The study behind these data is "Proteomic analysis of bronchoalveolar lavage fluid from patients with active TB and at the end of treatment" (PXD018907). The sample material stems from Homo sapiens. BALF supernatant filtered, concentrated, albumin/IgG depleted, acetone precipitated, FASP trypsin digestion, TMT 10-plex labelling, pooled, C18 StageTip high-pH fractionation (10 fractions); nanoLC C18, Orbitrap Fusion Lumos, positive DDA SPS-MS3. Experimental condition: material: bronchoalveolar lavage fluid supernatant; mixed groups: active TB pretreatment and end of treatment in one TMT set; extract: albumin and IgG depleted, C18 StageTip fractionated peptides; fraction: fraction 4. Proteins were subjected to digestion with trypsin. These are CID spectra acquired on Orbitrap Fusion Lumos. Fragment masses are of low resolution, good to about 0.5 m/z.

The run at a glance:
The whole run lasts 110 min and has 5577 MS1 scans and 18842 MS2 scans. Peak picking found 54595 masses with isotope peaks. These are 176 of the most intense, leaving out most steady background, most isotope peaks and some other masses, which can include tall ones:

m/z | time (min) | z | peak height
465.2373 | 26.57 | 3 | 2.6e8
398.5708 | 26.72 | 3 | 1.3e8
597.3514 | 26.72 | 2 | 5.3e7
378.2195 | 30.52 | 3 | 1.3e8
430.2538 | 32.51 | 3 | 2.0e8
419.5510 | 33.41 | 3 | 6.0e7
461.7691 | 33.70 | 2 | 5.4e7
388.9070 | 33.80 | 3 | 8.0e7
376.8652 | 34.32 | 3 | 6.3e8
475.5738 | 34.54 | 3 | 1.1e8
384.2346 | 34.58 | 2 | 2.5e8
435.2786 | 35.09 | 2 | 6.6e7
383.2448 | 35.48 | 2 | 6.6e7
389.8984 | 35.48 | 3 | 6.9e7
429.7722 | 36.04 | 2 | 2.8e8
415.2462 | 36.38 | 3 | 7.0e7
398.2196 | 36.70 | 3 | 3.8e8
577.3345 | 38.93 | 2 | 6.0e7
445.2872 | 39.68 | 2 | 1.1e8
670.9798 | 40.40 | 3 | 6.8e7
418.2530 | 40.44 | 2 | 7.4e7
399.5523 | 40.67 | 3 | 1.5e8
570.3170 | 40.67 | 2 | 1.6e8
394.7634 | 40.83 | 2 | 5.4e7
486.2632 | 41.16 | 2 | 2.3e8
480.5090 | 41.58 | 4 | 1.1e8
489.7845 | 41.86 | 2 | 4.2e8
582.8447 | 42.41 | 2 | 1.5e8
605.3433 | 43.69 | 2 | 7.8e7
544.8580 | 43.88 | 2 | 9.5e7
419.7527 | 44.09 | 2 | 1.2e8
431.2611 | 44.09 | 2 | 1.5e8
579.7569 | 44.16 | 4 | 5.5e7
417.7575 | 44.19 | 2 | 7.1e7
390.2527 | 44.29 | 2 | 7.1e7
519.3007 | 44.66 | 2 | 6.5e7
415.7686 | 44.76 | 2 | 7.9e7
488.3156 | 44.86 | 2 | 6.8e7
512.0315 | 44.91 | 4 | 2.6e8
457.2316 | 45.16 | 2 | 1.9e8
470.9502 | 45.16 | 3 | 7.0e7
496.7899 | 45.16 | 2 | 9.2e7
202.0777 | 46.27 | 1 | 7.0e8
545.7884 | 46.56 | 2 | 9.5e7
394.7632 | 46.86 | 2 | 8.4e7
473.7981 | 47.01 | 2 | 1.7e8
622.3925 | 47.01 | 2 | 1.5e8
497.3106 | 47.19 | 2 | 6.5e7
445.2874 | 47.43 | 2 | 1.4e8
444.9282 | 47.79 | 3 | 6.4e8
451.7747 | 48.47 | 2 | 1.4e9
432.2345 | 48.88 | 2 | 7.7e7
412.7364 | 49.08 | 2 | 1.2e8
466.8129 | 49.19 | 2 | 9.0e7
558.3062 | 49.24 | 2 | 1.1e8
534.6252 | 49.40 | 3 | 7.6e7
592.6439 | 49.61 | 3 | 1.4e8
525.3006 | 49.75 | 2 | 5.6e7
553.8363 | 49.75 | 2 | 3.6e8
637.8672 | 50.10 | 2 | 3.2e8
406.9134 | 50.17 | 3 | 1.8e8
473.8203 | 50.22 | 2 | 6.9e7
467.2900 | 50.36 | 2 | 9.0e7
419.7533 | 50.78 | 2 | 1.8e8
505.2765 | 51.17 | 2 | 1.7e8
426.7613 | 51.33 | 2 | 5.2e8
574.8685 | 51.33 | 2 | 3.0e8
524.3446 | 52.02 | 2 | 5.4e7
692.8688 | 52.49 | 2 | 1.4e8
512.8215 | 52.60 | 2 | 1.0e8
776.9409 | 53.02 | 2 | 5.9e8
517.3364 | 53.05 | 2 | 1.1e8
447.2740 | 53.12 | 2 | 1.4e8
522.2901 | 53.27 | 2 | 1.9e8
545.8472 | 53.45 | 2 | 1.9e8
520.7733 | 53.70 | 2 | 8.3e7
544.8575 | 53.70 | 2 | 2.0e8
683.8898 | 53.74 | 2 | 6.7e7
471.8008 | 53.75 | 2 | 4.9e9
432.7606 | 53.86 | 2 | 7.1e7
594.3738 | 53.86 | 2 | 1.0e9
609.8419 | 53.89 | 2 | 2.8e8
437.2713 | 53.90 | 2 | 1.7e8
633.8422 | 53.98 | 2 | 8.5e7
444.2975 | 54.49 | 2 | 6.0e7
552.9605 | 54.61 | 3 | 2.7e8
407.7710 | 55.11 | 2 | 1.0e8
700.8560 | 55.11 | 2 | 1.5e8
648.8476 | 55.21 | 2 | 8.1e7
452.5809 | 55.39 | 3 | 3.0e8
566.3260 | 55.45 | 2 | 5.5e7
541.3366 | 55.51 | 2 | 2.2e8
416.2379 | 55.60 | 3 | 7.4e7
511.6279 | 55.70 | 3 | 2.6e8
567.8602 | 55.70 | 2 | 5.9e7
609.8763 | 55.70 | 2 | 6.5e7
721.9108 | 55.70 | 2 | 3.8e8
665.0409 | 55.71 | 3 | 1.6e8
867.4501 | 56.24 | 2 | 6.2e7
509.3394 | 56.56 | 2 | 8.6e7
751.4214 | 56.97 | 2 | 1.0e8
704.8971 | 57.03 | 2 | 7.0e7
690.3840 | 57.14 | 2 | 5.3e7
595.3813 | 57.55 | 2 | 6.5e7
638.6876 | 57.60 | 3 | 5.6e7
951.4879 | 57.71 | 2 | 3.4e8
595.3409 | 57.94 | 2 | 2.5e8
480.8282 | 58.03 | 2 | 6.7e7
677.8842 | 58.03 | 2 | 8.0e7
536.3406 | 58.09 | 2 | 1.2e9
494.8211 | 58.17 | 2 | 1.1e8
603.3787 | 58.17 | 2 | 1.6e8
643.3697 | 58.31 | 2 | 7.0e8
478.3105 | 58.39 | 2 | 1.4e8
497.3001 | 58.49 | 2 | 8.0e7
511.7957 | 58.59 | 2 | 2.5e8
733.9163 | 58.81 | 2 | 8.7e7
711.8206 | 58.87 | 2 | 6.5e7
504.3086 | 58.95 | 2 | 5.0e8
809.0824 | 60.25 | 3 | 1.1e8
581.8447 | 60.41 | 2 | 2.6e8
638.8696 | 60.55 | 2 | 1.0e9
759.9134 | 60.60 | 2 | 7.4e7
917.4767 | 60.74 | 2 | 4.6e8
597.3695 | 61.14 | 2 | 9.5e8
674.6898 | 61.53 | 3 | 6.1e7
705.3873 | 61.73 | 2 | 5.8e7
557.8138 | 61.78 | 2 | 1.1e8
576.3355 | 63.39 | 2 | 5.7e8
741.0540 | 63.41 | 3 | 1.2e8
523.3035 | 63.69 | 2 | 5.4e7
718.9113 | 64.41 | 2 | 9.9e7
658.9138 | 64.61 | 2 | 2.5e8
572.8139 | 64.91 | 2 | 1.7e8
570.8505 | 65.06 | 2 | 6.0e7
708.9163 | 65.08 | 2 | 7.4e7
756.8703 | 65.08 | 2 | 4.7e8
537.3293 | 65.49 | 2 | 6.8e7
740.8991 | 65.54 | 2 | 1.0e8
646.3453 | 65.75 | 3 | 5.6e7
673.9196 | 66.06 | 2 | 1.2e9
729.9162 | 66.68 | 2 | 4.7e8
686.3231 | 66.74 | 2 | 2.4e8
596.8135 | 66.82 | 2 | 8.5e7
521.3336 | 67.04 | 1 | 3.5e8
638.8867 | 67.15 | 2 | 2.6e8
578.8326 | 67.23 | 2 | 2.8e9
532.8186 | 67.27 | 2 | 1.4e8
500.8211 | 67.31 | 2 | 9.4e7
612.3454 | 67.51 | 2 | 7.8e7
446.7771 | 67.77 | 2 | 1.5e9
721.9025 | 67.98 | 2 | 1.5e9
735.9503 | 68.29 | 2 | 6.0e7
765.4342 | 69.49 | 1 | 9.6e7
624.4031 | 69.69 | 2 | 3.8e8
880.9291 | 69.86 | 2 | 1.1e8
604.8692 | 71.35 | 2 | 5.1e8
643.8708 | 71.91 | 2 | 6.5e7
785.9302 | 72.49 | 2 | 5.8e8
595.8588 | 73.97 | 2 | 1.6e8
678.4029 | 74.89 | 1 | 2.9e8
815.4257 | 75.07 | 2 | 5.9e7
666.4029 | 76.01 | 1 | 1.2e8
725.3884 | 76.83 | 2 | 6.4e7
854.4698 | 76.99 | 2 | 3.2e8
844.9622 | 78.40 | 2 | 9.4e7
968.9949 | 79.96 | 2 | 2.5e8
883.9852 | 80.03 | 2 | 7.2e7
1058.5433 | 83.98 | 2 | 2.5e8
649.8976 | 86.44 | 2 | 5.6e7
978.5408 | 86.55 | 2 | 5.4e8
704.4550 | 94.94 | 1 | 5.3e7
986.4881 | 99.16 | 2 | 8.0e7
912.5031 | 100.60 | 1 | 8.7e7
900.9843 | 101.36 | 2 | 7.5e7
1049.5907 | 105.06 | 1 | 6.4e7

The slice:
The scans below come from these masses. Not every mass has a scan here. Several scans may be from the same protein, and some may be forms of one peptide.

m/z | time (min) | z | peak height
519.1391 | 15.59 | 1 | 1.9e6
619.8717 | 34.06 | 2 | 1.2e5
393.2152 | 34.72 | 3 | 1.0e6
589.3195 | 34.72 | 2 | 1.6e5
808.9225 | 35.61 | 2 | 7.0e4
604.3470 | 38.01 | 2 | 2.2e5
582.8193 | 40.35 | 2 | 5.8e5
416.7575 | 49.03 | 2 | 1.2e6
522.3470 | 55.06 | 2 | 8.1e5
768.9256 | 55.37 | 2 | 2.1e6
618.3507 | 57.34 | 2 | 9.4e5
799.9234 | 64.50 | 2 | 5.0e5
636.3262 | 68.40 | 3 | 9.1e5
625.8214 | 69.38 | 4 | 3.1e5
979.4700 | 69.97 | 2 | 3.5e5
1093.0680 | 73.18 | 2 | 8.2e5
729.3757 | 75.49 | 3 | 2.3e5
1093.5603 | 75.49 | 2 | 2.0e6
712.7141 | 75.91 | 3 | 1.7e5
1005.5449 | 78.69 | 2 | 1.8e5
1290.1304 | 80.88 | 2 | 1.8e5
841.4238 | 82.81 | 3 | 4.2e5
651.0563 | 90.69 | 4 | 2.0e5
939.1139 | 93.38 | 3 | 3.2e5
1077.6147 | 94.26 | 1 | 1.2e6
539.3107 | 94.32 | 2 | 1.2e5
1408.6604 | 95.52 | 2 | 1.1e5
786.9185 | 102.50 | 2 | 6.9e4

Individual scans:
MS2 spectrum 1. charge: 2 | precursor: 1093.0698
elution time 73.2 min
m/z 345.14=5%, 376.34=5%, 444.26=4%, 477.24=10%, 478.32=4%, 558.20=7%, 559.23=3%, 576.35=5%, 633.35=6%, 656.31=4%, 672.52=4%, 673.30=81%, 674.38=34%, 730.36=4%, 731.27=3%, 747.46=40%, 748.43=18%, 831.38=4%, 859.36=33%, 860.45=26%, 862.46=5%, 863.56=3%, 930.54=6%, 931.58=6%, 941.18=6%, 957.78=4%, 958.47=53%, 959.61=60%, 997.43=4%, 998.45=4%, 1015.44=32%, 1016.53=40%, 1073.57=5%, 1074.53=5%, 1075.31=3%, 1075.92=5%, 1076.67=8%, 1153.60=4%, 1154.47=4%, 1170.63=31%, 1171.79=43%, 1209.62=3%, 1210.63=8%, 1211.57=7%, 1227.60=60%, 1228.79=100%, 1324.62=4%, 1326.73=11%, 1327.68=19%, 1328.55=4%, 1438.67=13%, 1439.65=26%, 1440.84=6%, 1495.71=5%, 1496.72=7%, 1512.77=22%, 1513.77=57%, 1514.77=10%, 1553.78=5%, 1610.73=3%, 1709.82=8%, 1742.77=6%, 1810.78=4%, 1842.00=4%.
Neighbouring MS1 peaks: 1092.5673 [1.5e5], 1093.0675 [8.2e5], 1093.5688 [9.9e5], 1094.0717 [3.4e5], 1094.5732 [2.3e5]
Top hit: (tmt)-DVNDWVGPPNDNGVTK(tmt)
Confidence: 0.98
What each peak is: 345.14 = b1, 376.34 = y1, 444.26 = b2, 477.24 = y2, 558.20 = b3, 559.23 = b3 isotope, 576.35 = y3, 633.35 = y4, 656.31 = b4-NH3, 673.30 = b4, 674.38 = b4 isotope, 730.36 = y5-NH3, 747.46 = y5, 748.43 = y5 isotope, 831.38 = a5, 859.36 = b5, 862.46 = y6, 863.56 = y6 isotope, 930.54 = a6, 958.47 = b6, 997.43 = b7-H2O, 998.45 = b7-NH3, 1015.44 = b7, 1073.57 = y8, 1153.60 = y9-NH3, 1154.47 = y9-NH3 isotope, 1170.63 = y9, 1210.63 = y10-NH3, 1211.57 = y10-NH3 isotope, 1227.60 = y10, 1326.73 = y11, 1438.67 = b11, 1495.71 = y12-NH3, 1512.77 = y12, 1610.73 = y13-NH3

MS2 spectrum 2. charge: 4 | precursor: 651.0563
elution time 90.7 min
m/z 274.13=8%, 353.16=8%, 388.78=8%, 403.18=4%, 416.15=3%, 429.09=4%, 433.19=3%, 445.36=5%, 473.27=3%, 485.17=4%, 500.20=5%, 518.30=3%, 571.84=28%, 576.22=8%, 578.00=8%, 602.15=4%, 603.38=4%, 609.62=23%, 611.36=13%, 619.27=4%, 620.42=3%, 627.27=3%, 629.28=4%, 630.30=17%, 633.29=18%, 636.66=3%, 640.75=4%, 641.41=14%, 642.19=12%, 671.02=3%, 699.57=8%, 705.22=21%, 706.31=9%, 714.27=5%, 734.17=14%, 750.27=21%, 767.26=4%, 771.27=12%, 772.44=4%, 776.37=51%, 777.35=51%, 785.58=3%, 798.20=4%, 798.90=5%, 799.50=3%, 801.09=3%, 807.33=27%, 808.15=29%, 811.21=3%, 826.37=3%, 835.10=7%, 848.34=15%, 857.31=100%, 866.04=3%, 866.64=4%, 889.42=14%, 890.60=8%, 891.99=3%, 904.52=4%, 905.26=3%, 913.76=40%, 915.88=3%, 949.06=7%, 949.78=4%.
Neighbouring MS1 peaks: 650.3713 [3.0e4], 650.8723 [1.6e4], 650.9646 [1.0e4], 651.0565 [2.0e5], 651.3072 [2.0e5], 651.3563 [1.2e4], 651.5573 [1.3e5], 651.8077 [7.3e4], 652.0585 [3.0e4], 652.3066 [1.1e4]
Top hit: none found

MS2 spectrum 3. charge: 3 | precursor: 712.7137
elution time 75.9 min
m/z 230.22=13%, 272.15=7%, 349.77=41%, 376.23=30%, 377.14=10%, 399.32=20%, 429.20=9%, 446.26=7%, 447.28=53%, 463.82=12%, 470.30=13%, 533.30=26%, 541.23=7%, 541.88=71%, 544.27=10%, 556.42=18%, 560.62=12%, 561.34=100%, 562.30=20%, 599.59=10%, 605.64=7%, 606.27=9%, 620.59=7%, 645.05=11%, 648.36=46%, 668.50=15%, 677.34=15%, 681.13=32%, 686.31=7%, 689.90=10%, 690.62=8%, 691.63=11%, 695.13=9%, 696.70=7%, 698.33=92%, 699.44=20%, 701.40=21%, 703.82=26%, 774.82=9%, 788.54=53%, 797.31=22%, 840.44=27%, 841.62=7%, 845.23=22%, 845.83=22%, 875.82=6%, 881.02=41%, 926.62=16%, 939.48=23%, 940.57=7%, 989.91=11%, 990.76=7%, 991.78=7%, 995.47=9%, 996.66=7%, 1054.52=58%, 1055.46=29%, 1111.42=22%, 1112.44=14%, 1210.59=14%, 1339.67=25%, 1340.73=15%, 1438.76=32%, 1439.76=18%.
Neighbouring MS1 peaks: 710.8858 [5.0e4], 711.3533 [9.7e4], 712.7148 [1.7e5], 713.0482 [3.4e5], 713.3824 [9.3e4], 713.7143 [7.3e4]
Top hit: (tmt)-FNWYVDGVEVHNAK(tmt)
Confidence: 0.99
What each peak is: 349.77 = y4(2+), 376.23 = y1, 399.32 = y5(2+), 429.20 = y2-H2O, 447.28 = y2, 463.82 = y6(2+), 470.30 = b5(2+), 533.30 = y8-NH3(2+) or y8-H2O(2+), 541.88 = y8(2+), 544.27 = y3-NH3, 556.42 = b7(2+), 561.34 = y3, 562.30 = y3 isotope, 599.59 = y9(2+), 606.27 = b8(2+), 677.34 = b3, 698.33 = y4, 699.44 = y4 isotope, 788.54 = b11(2+), 840.44 = b4, 841.62 = b4 isotope, 845.23 = b12(2+), 926.62 = y6, 939.48 = b5, 940.57 = b5 isotope, 1054.52 = b6, 1055.46 = b6 isotope, 1111.42 = b7, 1112.44 = b7 isotope, 1210.59 = b8, 1339.67 = b9, 1340.73 = b9 isotope, 1438.76 = b10, 1439.76 = b10 isotope

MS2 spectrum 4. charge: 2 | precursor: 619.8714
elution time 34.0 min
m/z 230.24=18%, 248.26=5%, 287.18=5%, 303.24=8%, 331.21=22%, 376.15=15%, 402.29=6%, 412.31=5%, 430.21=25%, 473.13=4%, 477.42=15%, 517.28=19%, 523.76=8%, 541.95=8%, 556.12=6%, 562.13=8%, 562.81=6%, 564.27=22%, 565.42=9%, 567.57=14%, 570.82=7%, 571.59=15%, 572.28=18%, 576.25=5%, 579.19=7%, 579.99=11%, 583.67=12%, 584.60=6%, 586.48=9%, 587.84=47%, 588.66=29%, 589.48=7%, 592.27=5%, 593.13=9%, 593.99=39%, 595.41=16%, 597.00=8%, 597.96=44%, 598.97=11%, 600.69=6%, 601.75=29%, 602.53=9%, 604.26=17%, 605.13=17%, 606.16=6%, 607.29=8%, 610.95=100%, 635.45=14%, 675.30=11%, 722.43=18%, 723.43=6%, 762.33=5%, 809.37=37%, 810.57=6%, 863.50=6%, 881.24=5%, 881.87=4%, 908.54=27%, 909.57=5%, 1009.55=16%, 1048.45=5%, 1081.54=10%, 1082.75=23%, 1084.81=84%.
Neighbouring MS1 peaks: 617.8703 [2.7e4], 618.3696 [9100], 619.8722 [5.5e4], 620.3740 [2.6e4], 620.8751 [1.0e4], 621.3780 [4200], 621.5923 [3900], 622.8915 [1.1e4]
Top hit: (tmt)-TVSSASTK(tmt)
Confidence: 0.99
What each peak is: 303.24 = a1, 331.21 = b1, 376.15 = y1, 402.29 = a2, 412.31 = b2-H2O, 430.21 = b2, 517.28 = b3, 564.27 = y3, 565.42 = y3 isotope, 576.25 = a4, 604.26 = b4, 610.95 = p-H2O(2+), 635.45 = y4, 675.30 = b5, 722.43 = y5, 723.43 = y5 isotope, 762.33 = b6, 809.37 = y6, 863.50 = b7, 908.54 = y7, 909.57 = y7 isotope

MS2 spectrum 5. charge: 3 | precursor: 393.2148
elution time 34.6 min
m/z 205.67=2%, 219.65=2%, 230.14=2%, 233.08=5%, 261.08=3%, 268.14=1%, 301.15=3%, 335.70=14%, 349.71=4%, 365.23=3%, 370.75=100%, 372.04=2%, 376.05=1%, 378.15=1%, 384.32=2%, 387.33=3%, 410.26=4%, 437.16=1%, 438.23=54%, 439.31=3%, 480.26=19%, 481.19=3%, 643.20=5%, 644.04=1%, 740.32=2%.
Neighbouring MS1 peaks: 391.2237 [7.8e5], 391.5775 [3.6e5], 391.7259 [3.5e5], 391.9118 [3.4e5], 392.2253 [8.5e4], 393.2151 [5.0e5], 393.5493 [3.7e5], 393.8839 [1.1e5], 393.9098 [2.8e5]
Top hit: (tmt)-AHPYGFTR
Confidence: 0.99
What each peak is: 219.65 = b2(2+), 301.15 = b1, 349.71 = b4(2+), 370.75 = y6(2+), 387.33 = p-H2O(3+), 410.26 = a2, 438.23 = b2, 480.26 = y4, 481.19 = y4 isotope, 643.20 = y5, 644.04 = y5 isotope, 740.32 = y6

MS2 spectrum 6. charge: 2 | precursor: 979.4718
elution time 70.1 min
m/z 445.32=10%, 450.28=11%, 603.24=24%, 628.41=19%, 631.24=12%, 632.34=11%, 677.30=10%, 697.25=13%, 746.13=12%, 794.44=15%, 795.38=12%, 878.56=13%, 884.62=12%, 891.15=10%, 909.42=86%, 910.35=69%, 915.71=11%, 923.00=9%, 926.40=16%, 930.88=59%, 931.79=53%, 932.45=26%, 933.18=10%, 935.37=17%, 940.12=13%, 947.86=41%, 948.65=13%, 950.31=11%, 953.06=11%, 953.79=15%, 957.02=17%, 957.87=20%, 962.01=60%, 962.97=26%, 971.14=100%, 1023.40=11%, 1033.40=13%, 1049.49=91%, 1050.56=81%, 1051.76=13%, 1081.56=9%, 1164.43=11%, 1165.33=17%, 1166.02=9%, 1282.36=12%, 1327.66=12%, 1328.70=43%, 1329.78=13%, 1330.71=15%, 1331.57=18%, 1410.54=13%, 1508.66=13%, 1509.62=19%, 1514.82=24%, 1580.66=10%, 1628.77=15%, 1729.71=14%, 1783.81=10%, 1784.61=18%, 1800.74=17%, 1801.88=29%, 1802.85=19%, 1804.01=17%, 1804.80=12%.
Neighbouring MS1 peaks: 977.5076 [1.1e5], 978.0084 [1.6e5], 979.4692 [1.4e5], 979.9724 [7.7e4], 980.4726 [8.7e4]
Top hit: (tmt)-TNWYDNGSNQVAFGR
Confidence: 0.99
What each peak is: 445.32 = b2, 450.28 = y4, 603.24 = a3, 631.24 = b3, 677.30 = y6, 794.44 = b4, 878.56 = y8, 909.42 = b5, 935.37 = y9, 1023.40 = b6, 1049.49 = y10, 1164.43 = y11, 1327.66 = y12, 1508.66 = b11, 1783.81 = b14

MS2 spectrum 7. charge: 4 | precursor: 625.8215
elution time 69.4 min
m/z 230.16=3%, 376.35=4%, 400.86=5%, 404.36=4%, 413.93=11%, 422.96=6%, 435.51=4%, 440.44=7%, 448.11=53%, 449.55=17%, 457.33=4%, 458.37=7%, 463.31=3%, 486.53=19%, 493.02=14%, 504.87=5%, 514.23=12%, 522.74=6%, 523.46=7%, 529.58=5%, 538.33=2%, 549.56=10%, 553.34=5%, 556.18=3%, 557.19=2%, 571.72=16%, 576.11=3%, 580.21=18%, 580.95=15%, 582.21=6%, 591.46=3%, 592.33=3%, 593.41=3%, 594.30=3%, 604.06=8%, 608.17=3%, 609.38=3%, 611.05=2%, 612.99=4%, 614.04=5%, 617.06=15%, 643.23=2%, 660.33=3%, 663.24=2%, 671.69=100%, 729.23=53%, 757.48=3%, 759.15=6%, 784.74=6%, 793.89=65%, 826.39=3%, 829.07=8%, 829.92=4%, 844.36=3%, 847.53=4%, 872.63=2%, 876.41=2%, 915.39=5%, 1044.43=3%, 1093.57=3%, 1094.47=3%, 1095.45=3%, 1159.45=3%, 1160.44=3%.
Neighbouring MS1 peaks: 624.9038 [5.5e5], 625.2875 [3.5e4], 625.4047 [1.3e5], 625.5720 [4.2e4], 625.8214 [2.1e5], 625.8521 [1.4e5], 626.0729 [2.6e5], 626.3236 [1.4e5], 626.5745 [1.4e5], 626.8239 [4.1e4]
Top hit: AHFSISNSAEDPFIAIHAESK(tmt)
Confidence: 0.99
What each peak is: 376.35 = y1, 413.93 = b8-H2O(2+), 448.11 = y10(3+), 463.31 = y2, 486.53 = y11(3+), 493.02 = y7(2+), 514.23 = b10-NH3(2+) or b10-H2O(2+), 522.74 = b10(2+), 538.33 = b5-H2O, 549.56 = y8(2+), 556.18 = b5, 571.72 = b11-NH3(2+) or b11-H2O(2+), 580.21 = b11(2+), 592.33 = y3, 643.23 = b6, 671.69 = y10(2+), 729.23 = y11(2+), 757.48 = b7, 793.89 = y12(2+), 826.39 = b8-H2O, 829.07 = y13(2+), 844.36 = b8, 872.63 = y14(2+), 915.39 = b9, 1044.43 = b10, 1159.45 = b11

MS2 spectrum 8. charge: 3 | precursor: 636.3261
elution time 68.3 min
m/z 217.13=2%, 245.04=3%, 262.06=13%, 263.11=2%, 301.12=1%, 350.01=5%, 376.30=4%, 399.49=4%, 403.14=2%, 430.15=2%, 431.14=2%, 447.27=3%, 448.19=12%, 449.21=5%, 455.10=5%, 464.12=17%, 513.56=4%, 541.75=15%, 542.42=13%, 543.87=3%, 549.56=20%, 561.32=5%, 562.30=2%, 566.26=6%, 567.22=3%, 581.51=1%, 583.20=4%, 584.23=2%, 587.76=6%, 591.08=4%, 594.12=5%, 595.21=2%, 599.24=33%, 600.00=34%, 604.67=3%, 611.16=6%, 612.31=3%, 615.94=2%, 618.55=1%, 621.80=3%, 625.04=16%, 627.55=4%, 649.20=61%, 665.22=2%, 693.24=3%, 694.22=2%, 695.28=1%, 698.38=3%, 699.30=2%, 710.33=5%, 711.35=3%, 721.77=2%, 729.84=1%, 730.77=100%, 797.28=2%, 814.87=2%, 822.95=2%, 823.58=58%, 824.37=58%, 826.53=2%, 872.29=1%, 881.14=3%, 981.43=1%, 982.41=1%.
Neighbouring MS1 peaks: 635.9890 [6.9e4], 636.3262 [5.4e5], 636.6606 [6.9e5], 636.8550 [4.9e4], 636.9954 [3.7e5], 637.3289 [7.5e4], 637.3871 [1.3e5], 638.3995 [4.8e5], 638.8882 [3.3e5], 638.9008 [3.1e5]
Compared with scan 3, this peptide measures about 229.16 Da lighter. The peaks in common include that scan's y1, y2, y3, y4, y6(2+), y8(2+) and y9(2+). Shifted by that mass: that scan's b3 to 448.19, b4 to 611.16, b5 to 710.33, b8 to 981.43.
Top hit: FNWYVDGVEVHNAK(tmt)
Confidence: 0.99
What each peak is: 245.04 = b2-NH3, 262.06 = b2, 376.30 = y1, 431.14 = b3-NH3, 447.27 = y2, 448.19 = b3, 449.21 = b3 isotope, 464.12 = y6(2+), 541.75 = y8(2+), 549.56 = y12(3+), 561.32 = y3, 562.30 = y3 isotope, 583.20 = a4, 599.24 = y9(2+), 611.16 = b4, 649.20 = y10(2+), 693.24 = b5-NH3, 698.38 = y4, 699.30 = y4 isotope, 710.33 = b5, 711.35 = b5 isotope, 730.77 = b12(2+) or y11(2+), 823.58 = y12(2+), 981.43 = b8

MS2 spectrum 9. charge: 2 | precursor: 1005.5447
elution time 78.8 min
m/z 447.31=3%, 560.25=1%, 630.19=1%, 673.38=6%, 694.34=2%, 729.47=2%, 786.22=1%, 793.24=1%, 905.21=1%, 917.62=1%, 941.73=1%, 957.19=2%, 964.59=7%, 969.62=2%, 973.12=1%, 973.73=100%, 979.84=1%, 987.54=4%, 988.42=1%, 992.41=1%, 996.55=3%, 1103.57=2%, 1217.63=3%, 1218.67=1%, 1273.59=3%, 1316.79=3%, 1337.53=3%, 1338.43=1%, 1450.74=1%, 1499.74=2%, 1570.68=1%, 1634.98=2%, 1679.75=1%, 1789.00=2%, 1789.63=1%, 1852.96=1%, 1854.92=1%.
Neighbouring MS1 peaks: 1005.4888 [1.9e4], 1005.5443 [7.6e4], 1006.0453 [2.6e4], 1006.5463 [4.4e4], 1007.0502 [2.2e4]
Top hit: (tmt)-TM(ox)SEVGGSVEDLIAK(tmt)
Confidence: 0.90
What each peak is: 447.31 = y2, 673.38 = y4, 996.55 = p-H2O(2+), 1217.63 = y10, 1218.67 = y10 isotope, 1316.79 = y11, 1337.53 = b11, 1338.43 = b11 isotope, 1450.74 = b12

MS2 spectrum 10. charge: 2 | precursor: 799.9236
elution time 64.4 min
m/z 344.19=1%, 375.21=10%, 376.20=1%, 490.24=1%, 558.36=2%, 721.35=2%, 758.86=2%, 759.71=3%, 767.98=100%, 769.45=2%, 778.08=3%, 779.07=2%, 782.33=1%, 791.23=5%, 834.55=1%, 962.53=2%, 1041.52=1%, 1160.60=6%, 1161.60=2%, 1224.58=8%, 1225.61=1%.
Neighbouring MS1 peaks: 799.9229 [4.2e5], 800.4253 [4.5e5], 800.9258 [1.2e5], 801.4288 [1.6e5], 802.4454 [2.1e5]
Top hit: (tmt)-NTLYLQM(ox)N(deam)SLR
Confidence: 0.99
What each peak is: 344.19 = b1, 375.21 = y3, 376.20 = y3 isotope, 490.24 = y4, 558.36 = b3, 721.35 = b4, 834.55 = b5, 962.53 = b6, 1224.58 = b8, 1225.61 = b8 isotope

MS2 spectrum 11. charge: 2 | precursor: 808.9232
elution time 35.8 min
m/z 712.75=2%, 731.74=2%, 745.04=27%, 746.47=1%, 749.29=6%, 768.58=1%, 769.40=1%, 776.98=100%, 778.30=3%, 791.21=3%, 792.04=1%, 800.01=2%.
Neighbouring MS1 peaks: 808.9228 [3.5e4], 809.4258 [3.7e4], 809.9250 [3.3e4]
Top hit: (tmt)-IM(ox)QSSQSM(ox)SK(tmt)
Confidence: 0.60
What each peak is: 800.01 = p-H2O(2+)

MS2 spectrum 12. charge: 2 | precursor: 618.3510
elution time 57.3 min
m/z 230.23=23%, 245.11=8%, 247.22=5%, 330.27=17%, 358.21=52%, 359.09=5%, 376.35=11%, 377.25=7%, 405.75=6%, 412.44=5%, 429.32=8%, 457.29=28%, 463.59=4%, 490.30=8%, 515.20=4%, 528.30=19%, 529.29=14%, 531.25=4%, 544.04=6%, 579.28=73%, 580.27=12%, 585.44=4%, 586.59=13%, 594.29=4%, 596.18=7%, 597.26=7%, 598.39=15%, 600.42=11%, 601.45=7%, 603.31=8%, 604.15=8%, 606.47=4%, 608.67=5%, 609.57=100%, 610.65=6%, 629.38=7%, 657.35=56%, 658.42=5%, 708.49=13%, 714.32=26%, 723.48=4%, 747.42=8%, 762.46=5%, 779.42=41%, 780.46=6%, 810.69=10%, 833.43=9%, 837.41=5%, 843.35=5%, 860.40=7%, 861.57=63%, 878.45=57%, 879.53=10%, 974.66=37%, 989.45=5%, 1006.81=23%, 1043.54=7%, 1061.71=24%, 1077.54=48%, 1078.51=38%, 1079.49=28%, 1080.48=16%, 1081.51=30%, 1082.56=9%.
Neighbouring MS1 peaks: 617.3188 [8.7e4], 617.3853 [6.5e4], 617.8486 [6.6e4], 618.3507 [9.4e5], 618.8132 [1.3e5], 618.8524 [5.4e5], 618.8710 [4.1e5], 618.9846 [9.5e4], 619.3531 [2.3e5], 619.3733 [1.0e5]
Top hit: (tmt)-QVAEGFISR
Confidence: 0.99
What each peak is: 245.11 = y2-NH3, 330.27 = a1, 358.21 = b1, 359.09 = b1 isotope, 429.32 = a2, 457.29 = b2, 528.30 = b3, 579.28 = y5, 580.27 = y5 isotope, 609.57 = p-H2O(2+), 629.38 = a4, 657.35 = b4, 658.42 = b4 isotope, 708.49 = y6, 714.32 = b5, 762.46 = y7-NH3, 779.42 = y7, 780.46 = y7 isotope, 833.43 = a6, 843.35 = b6-H2O, 860.40 = y8-H2O, 861.57 = b6, 878.45 = y8, 879.53 = y8 isotope, 974.66 = b7, 1043.54 = b8-H2O, 1061.71 = b8

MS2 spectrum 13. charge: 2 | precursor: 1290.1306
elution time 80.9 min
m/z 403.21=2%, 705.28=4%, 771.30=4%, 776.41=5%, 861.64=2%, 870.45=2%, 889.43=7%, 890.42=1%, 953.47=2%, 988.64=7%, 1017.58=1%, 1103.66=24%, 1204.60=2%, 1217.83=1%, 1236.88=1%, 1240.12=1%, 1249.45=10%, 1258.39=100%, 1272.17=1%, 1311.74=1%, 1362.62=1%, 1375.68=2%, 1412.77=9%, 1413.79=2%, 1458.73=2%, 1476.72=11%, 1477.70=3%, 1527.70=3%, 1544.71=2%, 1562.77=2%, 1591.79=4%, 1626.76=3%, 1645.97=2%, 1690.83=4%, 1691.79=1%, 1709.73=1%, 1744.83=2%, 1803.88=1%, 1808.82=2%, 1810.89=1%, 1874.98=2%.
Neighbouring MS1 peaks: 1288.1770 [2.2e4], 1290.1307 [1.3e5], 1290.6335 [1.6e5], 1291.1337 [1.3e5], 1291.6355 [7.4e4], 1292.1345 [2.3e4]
Top hit: (tmt)-EGC(cam)EAIVDTGTSLM(ox)VGPVDEVR
Confidence: 0.99
What each peak is: 403.21 = y3, 705.28 = b4, 771.30 = y7, 776.41 = b5, 870.45 = y8, 889.43 = b6, 890.42 = b6 isotope, 988.64 = b7, 1017.58 = y9, 1103.66 = b8, 1204.60 = b9, 1362.62 = b11, 1458.73 = y14-H2O, 1476.72 = y14, 1477.70 = y14 isotope, 1544.71 = b13-H2O, 1562.77 = b13, 1591.79 = y15, 1690.83 = y16, 1808.82 = b15

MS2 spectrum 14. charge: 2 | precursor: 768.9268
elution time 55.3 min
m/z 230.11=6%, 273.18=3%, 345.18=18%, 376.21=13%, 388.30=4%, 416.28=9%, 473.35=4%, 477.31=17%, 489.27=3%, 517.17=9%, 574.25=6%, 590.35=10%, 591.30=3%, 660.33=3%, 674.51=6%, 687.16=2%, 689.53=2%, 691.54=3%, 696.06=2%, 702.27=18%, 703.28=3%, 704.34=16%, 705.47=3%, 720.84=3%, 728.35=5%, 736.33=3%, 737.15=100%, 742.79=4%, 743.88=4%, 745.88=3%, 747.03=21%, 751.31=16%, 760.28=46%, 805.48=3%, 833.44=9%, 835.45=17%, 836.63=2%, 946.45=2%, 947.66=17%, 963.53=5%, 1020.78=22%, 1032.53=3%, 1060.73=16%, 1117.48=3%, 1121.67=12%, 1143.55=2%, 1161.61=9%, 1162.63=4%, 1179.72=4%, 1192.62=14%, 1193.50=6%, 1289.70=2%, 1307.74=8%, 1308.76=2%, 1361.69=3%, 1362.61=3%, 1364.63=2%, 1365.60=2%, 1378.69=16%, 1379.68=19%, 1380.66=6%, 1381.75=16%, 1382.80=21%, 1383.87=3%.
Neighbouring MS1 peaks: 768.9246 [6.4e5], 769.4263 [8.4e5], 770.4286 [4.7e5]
Top hit: (tmt)-DATGQMNLTK(tmt)
Confidence: 0.99
What each peak is: 345.18 = b1, 376.21 = y1, 388.30 = a2, 416.28 = b2, 477.31 = y2, 489.27 = a3, 517.17 = b3, 574.25 = b4, 590.35 = y3, 591.30 = y3 isotope, 702.27 = b5, 703.28 = b5 isotope, 704.34 = y4, 705.47 = y4 isotope, 760.28 = p-H2O(2+), 805.48 = a6, 833.44 = b6, 835.45 = y5, 836.63 = y5 isotope, 946.45 = y6-NH3, 947.66 = b7, 963.53 = y6, 1020.78 = y7, 1032.53 = a8, 1060.73 = b8, 1121.67 = y8, 1143.55 = b9-H2O, 1161.61 = b9, 1162.63 = b9 isotope, 1192.62 = y9, 1193.50 = y9 isotope

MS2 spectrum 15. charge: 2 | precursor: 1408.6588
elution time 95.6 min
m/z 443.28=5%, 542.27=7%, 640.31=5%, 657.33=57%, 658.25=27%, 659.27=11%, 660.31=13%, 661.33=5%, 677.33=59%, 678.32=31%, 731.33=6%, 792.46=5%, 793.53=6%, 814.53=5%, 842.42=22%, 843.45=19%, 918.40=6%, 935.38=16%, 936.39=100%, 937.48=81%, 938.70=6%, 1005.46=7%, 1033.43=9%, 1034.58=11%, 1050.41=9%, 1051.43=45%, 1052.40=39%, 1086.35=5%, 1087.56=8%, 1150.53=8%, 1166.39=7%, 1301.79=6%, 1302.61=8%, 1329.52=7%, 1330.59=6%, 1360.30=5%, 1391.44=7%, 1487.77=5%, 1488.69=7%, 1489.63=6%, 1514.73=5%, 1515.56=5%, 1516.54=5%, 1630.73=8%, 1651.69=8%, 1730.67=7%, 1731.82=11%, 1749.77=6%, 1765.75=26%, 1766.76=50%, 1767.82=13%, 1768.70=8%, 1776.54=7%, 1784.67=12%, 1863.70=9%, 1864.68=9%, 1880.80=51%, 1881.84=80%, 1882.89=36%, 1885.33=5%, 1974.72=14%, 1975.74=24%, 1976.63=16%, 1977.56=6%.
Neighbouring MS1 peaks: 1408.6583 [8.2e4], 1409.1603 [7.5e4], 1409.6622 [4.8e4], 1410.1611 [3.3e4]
Top hit: (tmt)-NVVDGQPFTNWYDN(deam)GSN(deam)QVAFGR
Confidence: 0.90
Runners-up: (tmt)-NVVDGQPFTNWYDN(deam)GSNQ(deam)VAFGR (0.05)
What each peak is (top candidate): 443.28 = b2, 542.27 = b3, 640.31 = b4-NH3, 657.33 = b4, 658.25 = b4 isotope, 660.31 = y6-NH3, 661.33 = y6-NH3 isotope, 677.33 = y6, 678.32 = y6 isotope, 792.46 = y7, 814.53 = a6, 842.42 = b6, 918.40 = y9-H2O, 936.39 = y9, 1033.43 = y10-H2O, 1051.43 = y10, 1166.39 = y11, 1301.79 = b10, 1329.52 = y12, 1330.59 = y12 isotope, 1487.77 = b11, 1730.67 = y15, 1765.75 = b13, 1863.70 = b14-NH3, 1864.68 = b14-NH3 isotope, 1880.80 = b14, 1974.72 = y17

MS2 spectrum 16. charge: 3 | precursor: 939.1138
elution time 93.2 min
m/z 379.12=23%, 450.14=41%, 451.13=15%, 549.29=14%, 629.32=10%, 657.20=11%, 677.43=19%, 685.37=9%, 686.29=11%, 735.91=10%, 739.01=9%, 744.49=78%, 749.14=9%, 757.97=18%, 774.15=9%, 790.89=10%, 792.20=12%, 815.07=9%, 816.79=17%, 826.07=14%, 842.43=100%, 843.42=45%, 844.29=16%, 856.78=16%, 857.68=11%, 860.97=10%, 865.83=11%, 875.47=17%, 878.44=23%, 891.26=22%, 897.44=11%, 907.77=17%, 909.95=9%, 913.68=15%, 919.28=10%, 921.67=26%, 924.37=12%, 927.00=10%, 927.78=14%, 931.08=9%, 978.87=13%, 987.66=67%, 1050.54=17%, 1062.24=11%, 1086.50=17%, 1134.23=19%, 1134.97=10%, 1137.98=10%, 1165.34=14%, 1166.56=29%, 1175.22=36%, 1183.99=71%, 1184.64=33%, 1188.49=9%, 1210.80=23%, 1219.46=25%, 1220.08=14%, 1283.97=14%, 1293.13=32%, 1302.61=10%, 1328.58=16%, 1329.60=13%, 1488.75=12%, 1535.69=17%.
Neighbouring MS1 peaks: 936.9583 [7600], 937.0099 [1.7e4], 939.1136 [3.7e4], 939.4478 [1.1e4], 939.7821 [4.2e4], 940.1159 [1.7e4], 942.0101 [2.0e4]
Against scan 15, this peptide measures about 0.98 Da lighter. Shared peaks include that scan's b4, b6 and y6.
Top hit: (tmt)-NVVDGQPFTNWYDN(deam)GSNQVAFGR
Confidence: 0.75
Runners-up: (tmt)-NVVDGQPFTNWYDNGSN(deam)QVAFGR (0.15)
What each peak is (top candidate): 379.12 = y3, 450.14 = y4, 451.13 = y4 isotope, 549.29 = y5, 629.32 = a4, 657.20 = b4, 677.43 = y6, 744.49 = b11(2+), 757.97 = y13(2+), 815.07 = y14(2+), 826.07 = b12(2+), 842.43 = b6, 843.42 = b6 isotope, 865.83 = y15(2+), 878.44 = y8, 987.66 = y17(2+), 1050.54 = y10, 1086.50 = b8, 1134.23 = b18(2+), 1137.98 = y20(2+), 1165.34 = y11, 1183.99 = b19(2+), 1219.46 = b20(2+), 1328.58 = y12, 1329.60 = y12 isotope

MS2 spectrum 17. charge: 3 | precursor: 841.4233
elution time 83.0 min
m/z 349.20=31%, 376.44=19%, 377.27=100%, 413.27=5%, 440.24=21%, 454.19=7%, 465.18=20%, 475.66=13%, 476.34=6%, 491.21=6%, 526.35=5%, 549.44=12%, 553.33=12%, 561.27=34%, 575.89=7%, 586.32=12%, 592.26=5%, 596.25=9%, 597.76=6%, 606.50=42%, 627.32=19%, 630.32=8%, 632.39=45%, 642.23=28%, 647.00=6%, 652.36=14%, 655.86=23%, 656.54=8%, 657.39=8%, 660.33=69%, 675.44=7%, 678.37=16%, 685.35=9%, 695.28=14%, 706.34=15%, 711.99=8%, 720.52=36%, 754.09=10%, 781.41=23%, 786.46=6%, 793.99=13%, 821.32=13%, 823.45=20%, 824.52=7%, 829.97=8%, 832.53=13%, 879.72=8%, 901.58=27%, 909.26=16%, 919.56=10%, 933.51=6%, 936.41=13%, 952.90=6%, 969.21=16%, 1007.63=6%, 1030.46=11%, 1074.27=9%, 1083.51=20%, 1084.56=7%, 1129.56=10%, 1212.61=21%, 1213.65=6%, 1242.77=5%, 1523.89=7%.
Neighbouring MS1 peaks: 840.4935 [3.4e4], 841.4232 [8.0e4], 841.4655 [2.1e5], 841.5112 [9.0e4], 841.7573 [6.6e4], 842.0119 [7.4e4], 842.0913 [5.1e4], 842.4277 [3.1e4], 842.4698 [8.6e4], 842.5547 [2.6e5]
Top hit: (tmt)-ILNN(deam)GHAFNVEFDDSQDK(tmt)
Confidence: 0.85
Runners-up: (tmt)-ILN(deam)NGHAFNVEFDDSQDK(tmt) (0.10)
What each peak is (top candidate): 376.44 = y1, 440.24 = b6(2+), 475.66 = b7(2+), 491.21 = y2, 549.44 = b8(2+), 553.33 = b3-NH3, 606.50 = b9(2+), 647.00 = b10-H2O(2+), 655.86 = b10(2+), 685.35 = b4, 706.34 = y4, 720.52 = b11(2+), 793.99 = b12(2+), 821.32 = y5, 879.72 = b6, 909.26 = b14(2+), 919.56 = y14(2+), 933.51 = b7-NH3, 936.41 = y6, 952.90 = b15(2+), 1007.63 = b16-H2O(2+), 1074.27 = b17(2+), 1083.51 = y7, 1084.56 = y7 isotope, 1212.61 = y8, 1213.65 = y8 isotope

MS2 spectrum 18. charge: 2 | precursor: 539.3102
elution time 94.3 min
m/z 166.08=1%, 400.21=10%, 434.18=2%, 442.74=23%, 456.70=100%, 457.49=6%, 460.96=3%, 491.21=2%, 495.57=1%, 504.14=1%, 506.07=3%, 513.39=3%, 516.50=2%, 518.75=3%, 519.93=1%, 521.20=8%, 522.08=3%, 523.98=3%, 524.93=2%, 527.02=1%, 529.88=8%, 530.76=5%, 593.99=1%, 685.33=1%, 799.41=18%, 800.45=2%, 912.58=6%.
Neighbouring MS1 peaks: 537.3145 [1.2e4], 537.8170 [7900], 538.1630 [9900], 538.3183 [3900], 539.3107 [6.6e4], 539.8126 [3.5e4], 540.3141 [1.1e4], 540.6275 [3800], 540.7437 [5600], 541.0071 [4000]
Top hit: (tmt)-LVDQNIF
Confidence: 0.99
What each peak is: 166.08 = y1, 521.20 = y4, 522.08 = y4 isotope, 685.33 = b4, 799.41 = b5, 800.45 = b5 isotope, 912.58 = b6

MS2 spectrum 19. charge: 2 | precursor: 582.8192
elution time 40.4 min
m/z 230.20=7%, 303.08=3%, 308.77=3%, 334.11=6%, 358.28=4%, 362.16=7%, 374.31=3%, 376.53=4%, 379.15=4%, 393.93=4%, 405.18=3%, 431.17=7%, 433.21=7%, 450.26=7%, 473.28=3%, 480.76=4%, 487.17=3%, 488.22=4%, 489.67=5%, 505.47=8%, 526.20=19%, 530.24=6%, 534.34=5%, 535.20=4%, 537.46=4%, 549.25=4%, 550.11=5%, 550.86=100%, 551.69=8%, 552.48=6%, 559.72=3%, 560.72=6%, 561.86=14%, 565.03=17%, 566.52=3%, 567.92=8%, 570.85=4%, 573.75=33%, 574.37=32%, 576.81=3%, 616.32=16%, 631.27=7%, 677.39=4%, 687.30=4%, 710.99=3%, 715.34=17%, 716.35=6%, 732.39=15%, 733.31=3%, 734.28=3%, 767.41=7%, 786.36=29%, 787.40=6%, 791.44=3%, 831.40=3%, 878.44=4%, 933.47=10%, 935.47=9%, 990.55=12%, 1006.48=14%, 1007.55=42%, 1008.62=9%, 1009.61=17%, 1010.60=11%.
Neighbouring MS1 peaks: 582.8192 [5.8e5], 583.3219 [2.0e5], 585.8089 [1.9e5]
Relative to scan 6, this peptide measures about 793.31 Da lighter. The peaks in common include scan 6's y4, y6 and y8. Shifted by that mass: scan 6's b11 to 715.34 (b5 here), b14 to 990.55 (b8 here).
Top hit: (tmt)-GSNQVAFGR
Confidence: 0.99
What each peak is: 362.16 = y3-NH3, 374.31 = b2, 379.15 = y3, 433.21 = y4-NH3, 450.26 = y4, 488.22 = b3, 549.25 = y5, 573.75 = p-H2O(2+), 616.32 = b4, 677.39 = y6, 715.34 = b5, 716.35 = b5 isotope, 786.36 = b6, 787.40 = b6 isotope, 791.44 = y7, 878.44 = y8, 933.47 = b7, 990.55 = b8

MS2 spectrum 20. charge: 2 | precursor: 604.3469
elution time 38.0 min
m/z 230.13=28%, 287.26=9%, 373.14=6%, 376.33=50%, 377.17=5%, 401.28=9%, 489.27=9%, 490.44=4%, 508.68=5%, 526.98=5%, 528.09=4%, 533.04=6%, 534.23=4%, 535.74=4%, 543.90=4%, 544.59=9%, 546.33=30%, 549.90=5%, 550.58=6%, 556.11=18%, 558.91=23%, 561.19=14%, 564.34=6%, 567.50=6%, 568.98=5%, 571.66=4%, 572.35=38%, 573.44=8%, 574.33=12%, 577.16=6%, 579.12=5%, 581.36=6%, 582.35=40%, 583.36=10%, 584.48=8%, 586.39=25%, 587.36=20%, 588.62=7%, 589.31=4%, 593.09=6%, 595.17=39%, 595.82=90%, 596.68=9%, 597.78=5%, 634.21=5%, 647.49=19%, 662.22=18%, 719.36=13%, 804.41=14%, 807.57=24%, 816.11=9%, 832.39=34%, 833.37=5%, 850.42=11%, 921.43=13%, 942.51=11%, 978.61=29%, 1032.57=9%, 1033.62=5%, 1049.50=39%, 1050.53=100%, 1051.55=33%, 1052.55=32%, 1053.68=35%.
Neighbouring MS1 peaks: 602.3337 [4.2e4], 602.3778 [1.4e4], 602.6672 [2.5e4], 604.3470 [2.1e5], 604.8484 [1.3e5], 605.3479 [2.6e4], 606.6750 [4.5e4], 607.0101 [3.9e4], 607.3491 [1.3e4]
Top hit: (tmt)-GNC(cam)TGIK(tmt)
Confidence: 0.99
What each peak is: 287.26 = b1, 373.14 = a2, 376.33 = y1, 377.17 = y1 isotope, 401.28 = b2, 489.27 = y2, 490.44 = y2 isotope, 546.33 = y3, 561.19 = b3, 595.17 = p-H2O(2+), 634.21 = a4, 647.49 = y4, 662.22 = b4, 719.36 = b5, 804.41 = a6, 807.57 = y5, 832.39 = b6, 833.37 = b6 isotope, 921.43 = y6

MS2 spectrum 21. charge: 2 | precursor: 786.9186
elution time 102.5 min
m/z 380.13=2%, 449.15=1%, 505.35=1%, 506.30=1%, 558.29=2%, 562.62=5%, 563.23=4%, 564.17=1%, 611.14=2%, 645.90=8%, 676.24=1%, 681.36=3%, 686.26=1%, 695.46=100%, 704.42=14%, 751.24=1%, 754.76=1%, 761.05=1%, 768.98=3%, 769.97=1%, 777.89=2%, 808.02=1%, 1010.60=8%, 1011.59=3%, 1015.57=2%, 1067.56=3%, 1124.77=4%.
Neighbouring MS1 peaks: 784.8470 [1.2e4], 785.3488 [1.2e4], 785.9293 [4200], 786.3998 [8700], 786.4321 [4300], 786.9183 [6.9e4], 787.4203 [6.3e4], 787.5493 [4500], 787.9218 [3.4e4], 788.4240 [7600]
Top hit: (tmt)-C(cam)PAPELLGGPSVF
Confidence: 0.90
What each peak is: 558.29 = b3, 563.23 = y6, 564.17 = y6 isotope, 1010.60 = b7, 1011.59 = b7 isotope, 1015.57 = y10, 1067.56 = b8, 1124.77 = b9

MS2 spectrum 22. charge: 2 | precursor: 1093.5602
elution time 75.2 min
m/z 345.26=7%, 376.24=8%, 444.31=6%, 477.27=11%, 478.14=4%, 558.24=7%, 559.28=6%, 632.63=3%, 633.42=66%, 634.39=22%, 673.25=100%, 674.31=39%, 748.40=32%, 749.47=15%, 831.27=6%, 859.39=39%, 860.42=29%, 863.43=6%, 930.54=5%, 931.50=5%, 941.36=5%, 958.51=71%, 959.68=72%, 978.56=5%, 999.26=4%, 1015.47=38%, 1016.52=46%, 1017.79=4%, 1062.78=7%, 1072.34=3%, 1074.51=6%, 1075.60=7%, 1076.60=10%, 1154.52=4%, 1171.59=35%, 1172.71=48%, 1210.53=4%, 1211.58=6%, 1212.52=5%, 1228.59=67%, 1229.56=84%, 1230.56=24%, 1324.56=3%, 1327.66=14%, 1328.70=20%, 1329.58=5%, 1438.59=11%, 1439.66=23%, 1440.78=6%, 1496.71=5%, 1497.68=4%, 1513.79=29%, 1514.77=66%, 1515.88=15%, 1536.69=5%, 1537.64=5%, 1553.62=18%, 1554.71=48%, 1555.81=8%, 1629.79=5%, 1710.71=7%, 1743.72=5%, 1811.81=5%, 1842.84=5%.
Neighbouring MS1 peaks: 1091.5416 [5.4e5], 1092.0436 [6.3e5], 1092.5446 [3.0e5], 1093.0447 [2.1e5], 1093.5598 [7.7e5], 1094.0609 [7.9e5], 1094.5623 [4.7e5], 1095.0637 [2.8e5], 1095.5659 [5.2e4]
Against scan 1, the neutral mass is about 0.98 Da heavier. Recurring here: scan 1's b4, b5, b6, b7, b11, y1, y2 and y4.
Top hit: (tmt)-DVNDWVGPPNDN(deam)GVTK(tmt)
Confidence: 0.99
What each peak is: 345.26 = b1, 376.24 = y1, 444.31 = b2, 477.27 = y2, 478.14 = y2 isotope, 558.24 = b3, 633.42 = y4, 634.39 = y4 isotope, 673.25 = b4, 674.31 = b4 isotope, 748.40 = y5, 749.47 = y5 isotope, 831.27 = a5, 859.39 = b5, 863.43 = y6, 930.54 = a6, 941.36 = b6-NH3, 958.51 = b6, 1015.47 = b7, 1074.51 = y8, 1154.52 = y9-NH3, 1171.59 = y9, 1210.53 = y10-H2O, 1211.58 = y10-NH3, 1212.52 = y10-NH3 isotope, 1228.59 = y10, 1327.66 = y11, 1438.59 = b11, 1496.71 = y12-NH3, 1497.68 = y12-NH3 isotope, 1513.79 = y12, 1536.69 = b12-NH3, 1537.64 = b12-NH3 isotope, 1553.62 = b12

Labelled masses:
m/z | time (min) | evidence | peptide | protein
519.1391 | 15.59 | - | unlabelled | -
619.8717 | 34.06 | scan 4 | (tmt)-TVSSASTK(tmt) | Immunoglobulin gamma-1 heavy chain (P0DOX5)
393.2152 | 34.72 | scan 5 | (tmt)-AHPYGFTR | AMY1A (or a close relative)
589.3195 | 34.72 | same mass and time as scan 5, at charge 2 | (tmt)-AHPYGFTR | AMY1A (or a close relative)
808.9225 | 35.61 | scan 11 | (tmt)-IM(ox)QSSQSM(ox)SK(tmt) (uncertain) | ATRN, if the peptide is right
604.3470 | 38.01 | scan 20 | (tmt)-GNC(cam)TGIK(tmt) | AMY1A (or a close relative)
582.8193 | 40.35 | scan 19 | (tmt)-GSNQVAFGR | AMY1A (or a close relative)
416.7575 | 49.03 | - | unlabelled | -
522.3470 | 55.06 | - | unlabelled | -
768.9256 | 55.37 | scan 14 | (tmt)-DATGQMNLTK(tmt) | CAPG
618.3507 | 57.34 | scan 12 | (tmt)-QVAEGFISR | CAPG
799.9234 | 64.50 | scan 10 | (tmt)-NTLYLQM(ox)N(deam)SLR | IGHV3-23 (or a close relative)
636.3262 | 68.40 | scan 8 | FNWYVDGVEVHNAK(tmt) | Immunoglobulin gamma-1 heavy chain (P0DOX5) (or a close relative)
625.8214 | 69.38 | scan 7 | AHFSISNSAEDPFIAIHAESK(tmt) | AMY1A (or a close relative)
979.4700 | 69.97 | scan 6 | (tmt)-TNWYDNGSNQVAFGR | AMY1A (or a close relative)
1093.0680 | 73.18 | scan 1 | (tmt)-DVNDWVGPPNDNGVTK(tmt) | AMY1A
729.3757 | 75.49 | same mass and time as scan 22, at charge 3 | (tmt)-DVNDWVGPPNDN(deam)GVTK(tmt) | AMY1A
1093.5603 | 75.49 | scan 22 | (tmt)-DVNDWVGPPNDN(deam)GVTK(tmt) | AMY1A
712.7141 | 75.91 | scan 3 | (tmt)-FNWYVDGVEVHNAK(tmt) | Immunoglobulin gamma-1 heavy chain (P0DOX5) (or a close relative)
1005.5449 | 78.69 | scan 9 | (tmt)-TM(ox)SEVGGSVEDLIAK(tmt) | CTSD
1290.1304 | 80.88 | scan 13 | (tmt)-EGC(cam)EAIVDTGTSLM(ox)VGPVDEVR | CTSD
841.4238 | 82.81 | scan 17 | (tmt)-ILNN(deam)GHAFNVEFDDSQDK(tmt) (site uncertain) | CA2
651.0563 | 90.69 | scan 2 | unlabelled | -
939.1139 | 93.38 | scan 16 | (tmt)-NVVDGQPFTNWYDN(deam)GSNQVAFGR (site uncertain) | AMY1A (or a close relative)
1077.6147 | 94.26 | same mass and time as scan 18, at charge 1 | (tmt)-LVDQNIF | CTSD
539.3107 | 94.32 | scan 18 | (tmt)-LVDQNIF | CTSD
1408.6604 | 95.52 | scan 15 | (tmt)-NVVDGQPFTNWYDN(deam)GSN(deam)QVAFGR (site uncertain) | AMY1A (or a close relative)
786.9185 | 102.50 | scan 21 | (tmt)-C(cam)PAPELLGGPSVF | Immunoglobulin gamma-1 heavy chain (P0DOX5) (or a close relative)

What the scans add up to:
- Scans 1, 5, 6, 7, 15, 16, 19, 20 and 22: 7 peptides of Alpha-amylase 1A (AMY1A, P0DUB6). These scans cover residues 345-352, 368-383, 414-436, 475-481 and 490-510 of its 511 residues. 6 of the peptides could also come from a close relative.
- Scans 3, 4, 8 and 21: 3 peptides of Immunoglobulin gamma-1 heavy chain (P0DOX5). These scans cover residues 116-123, 231-243 and 277-290 of its 449 residues. 2 of the peptides could also come from a close relative.
- Scans 9, 13 and 18: 3 peptides of Cathepsin D (CTSD, P07339). These scans cover residues 35-49, 223-229 and 288-309 of its 412 residues.
- Scans 12 and 14: 2 peptides of Macrophage-capping protein (CAPG, P40121). These scans cover residues 256-265 and 311-319 of its 348 residues.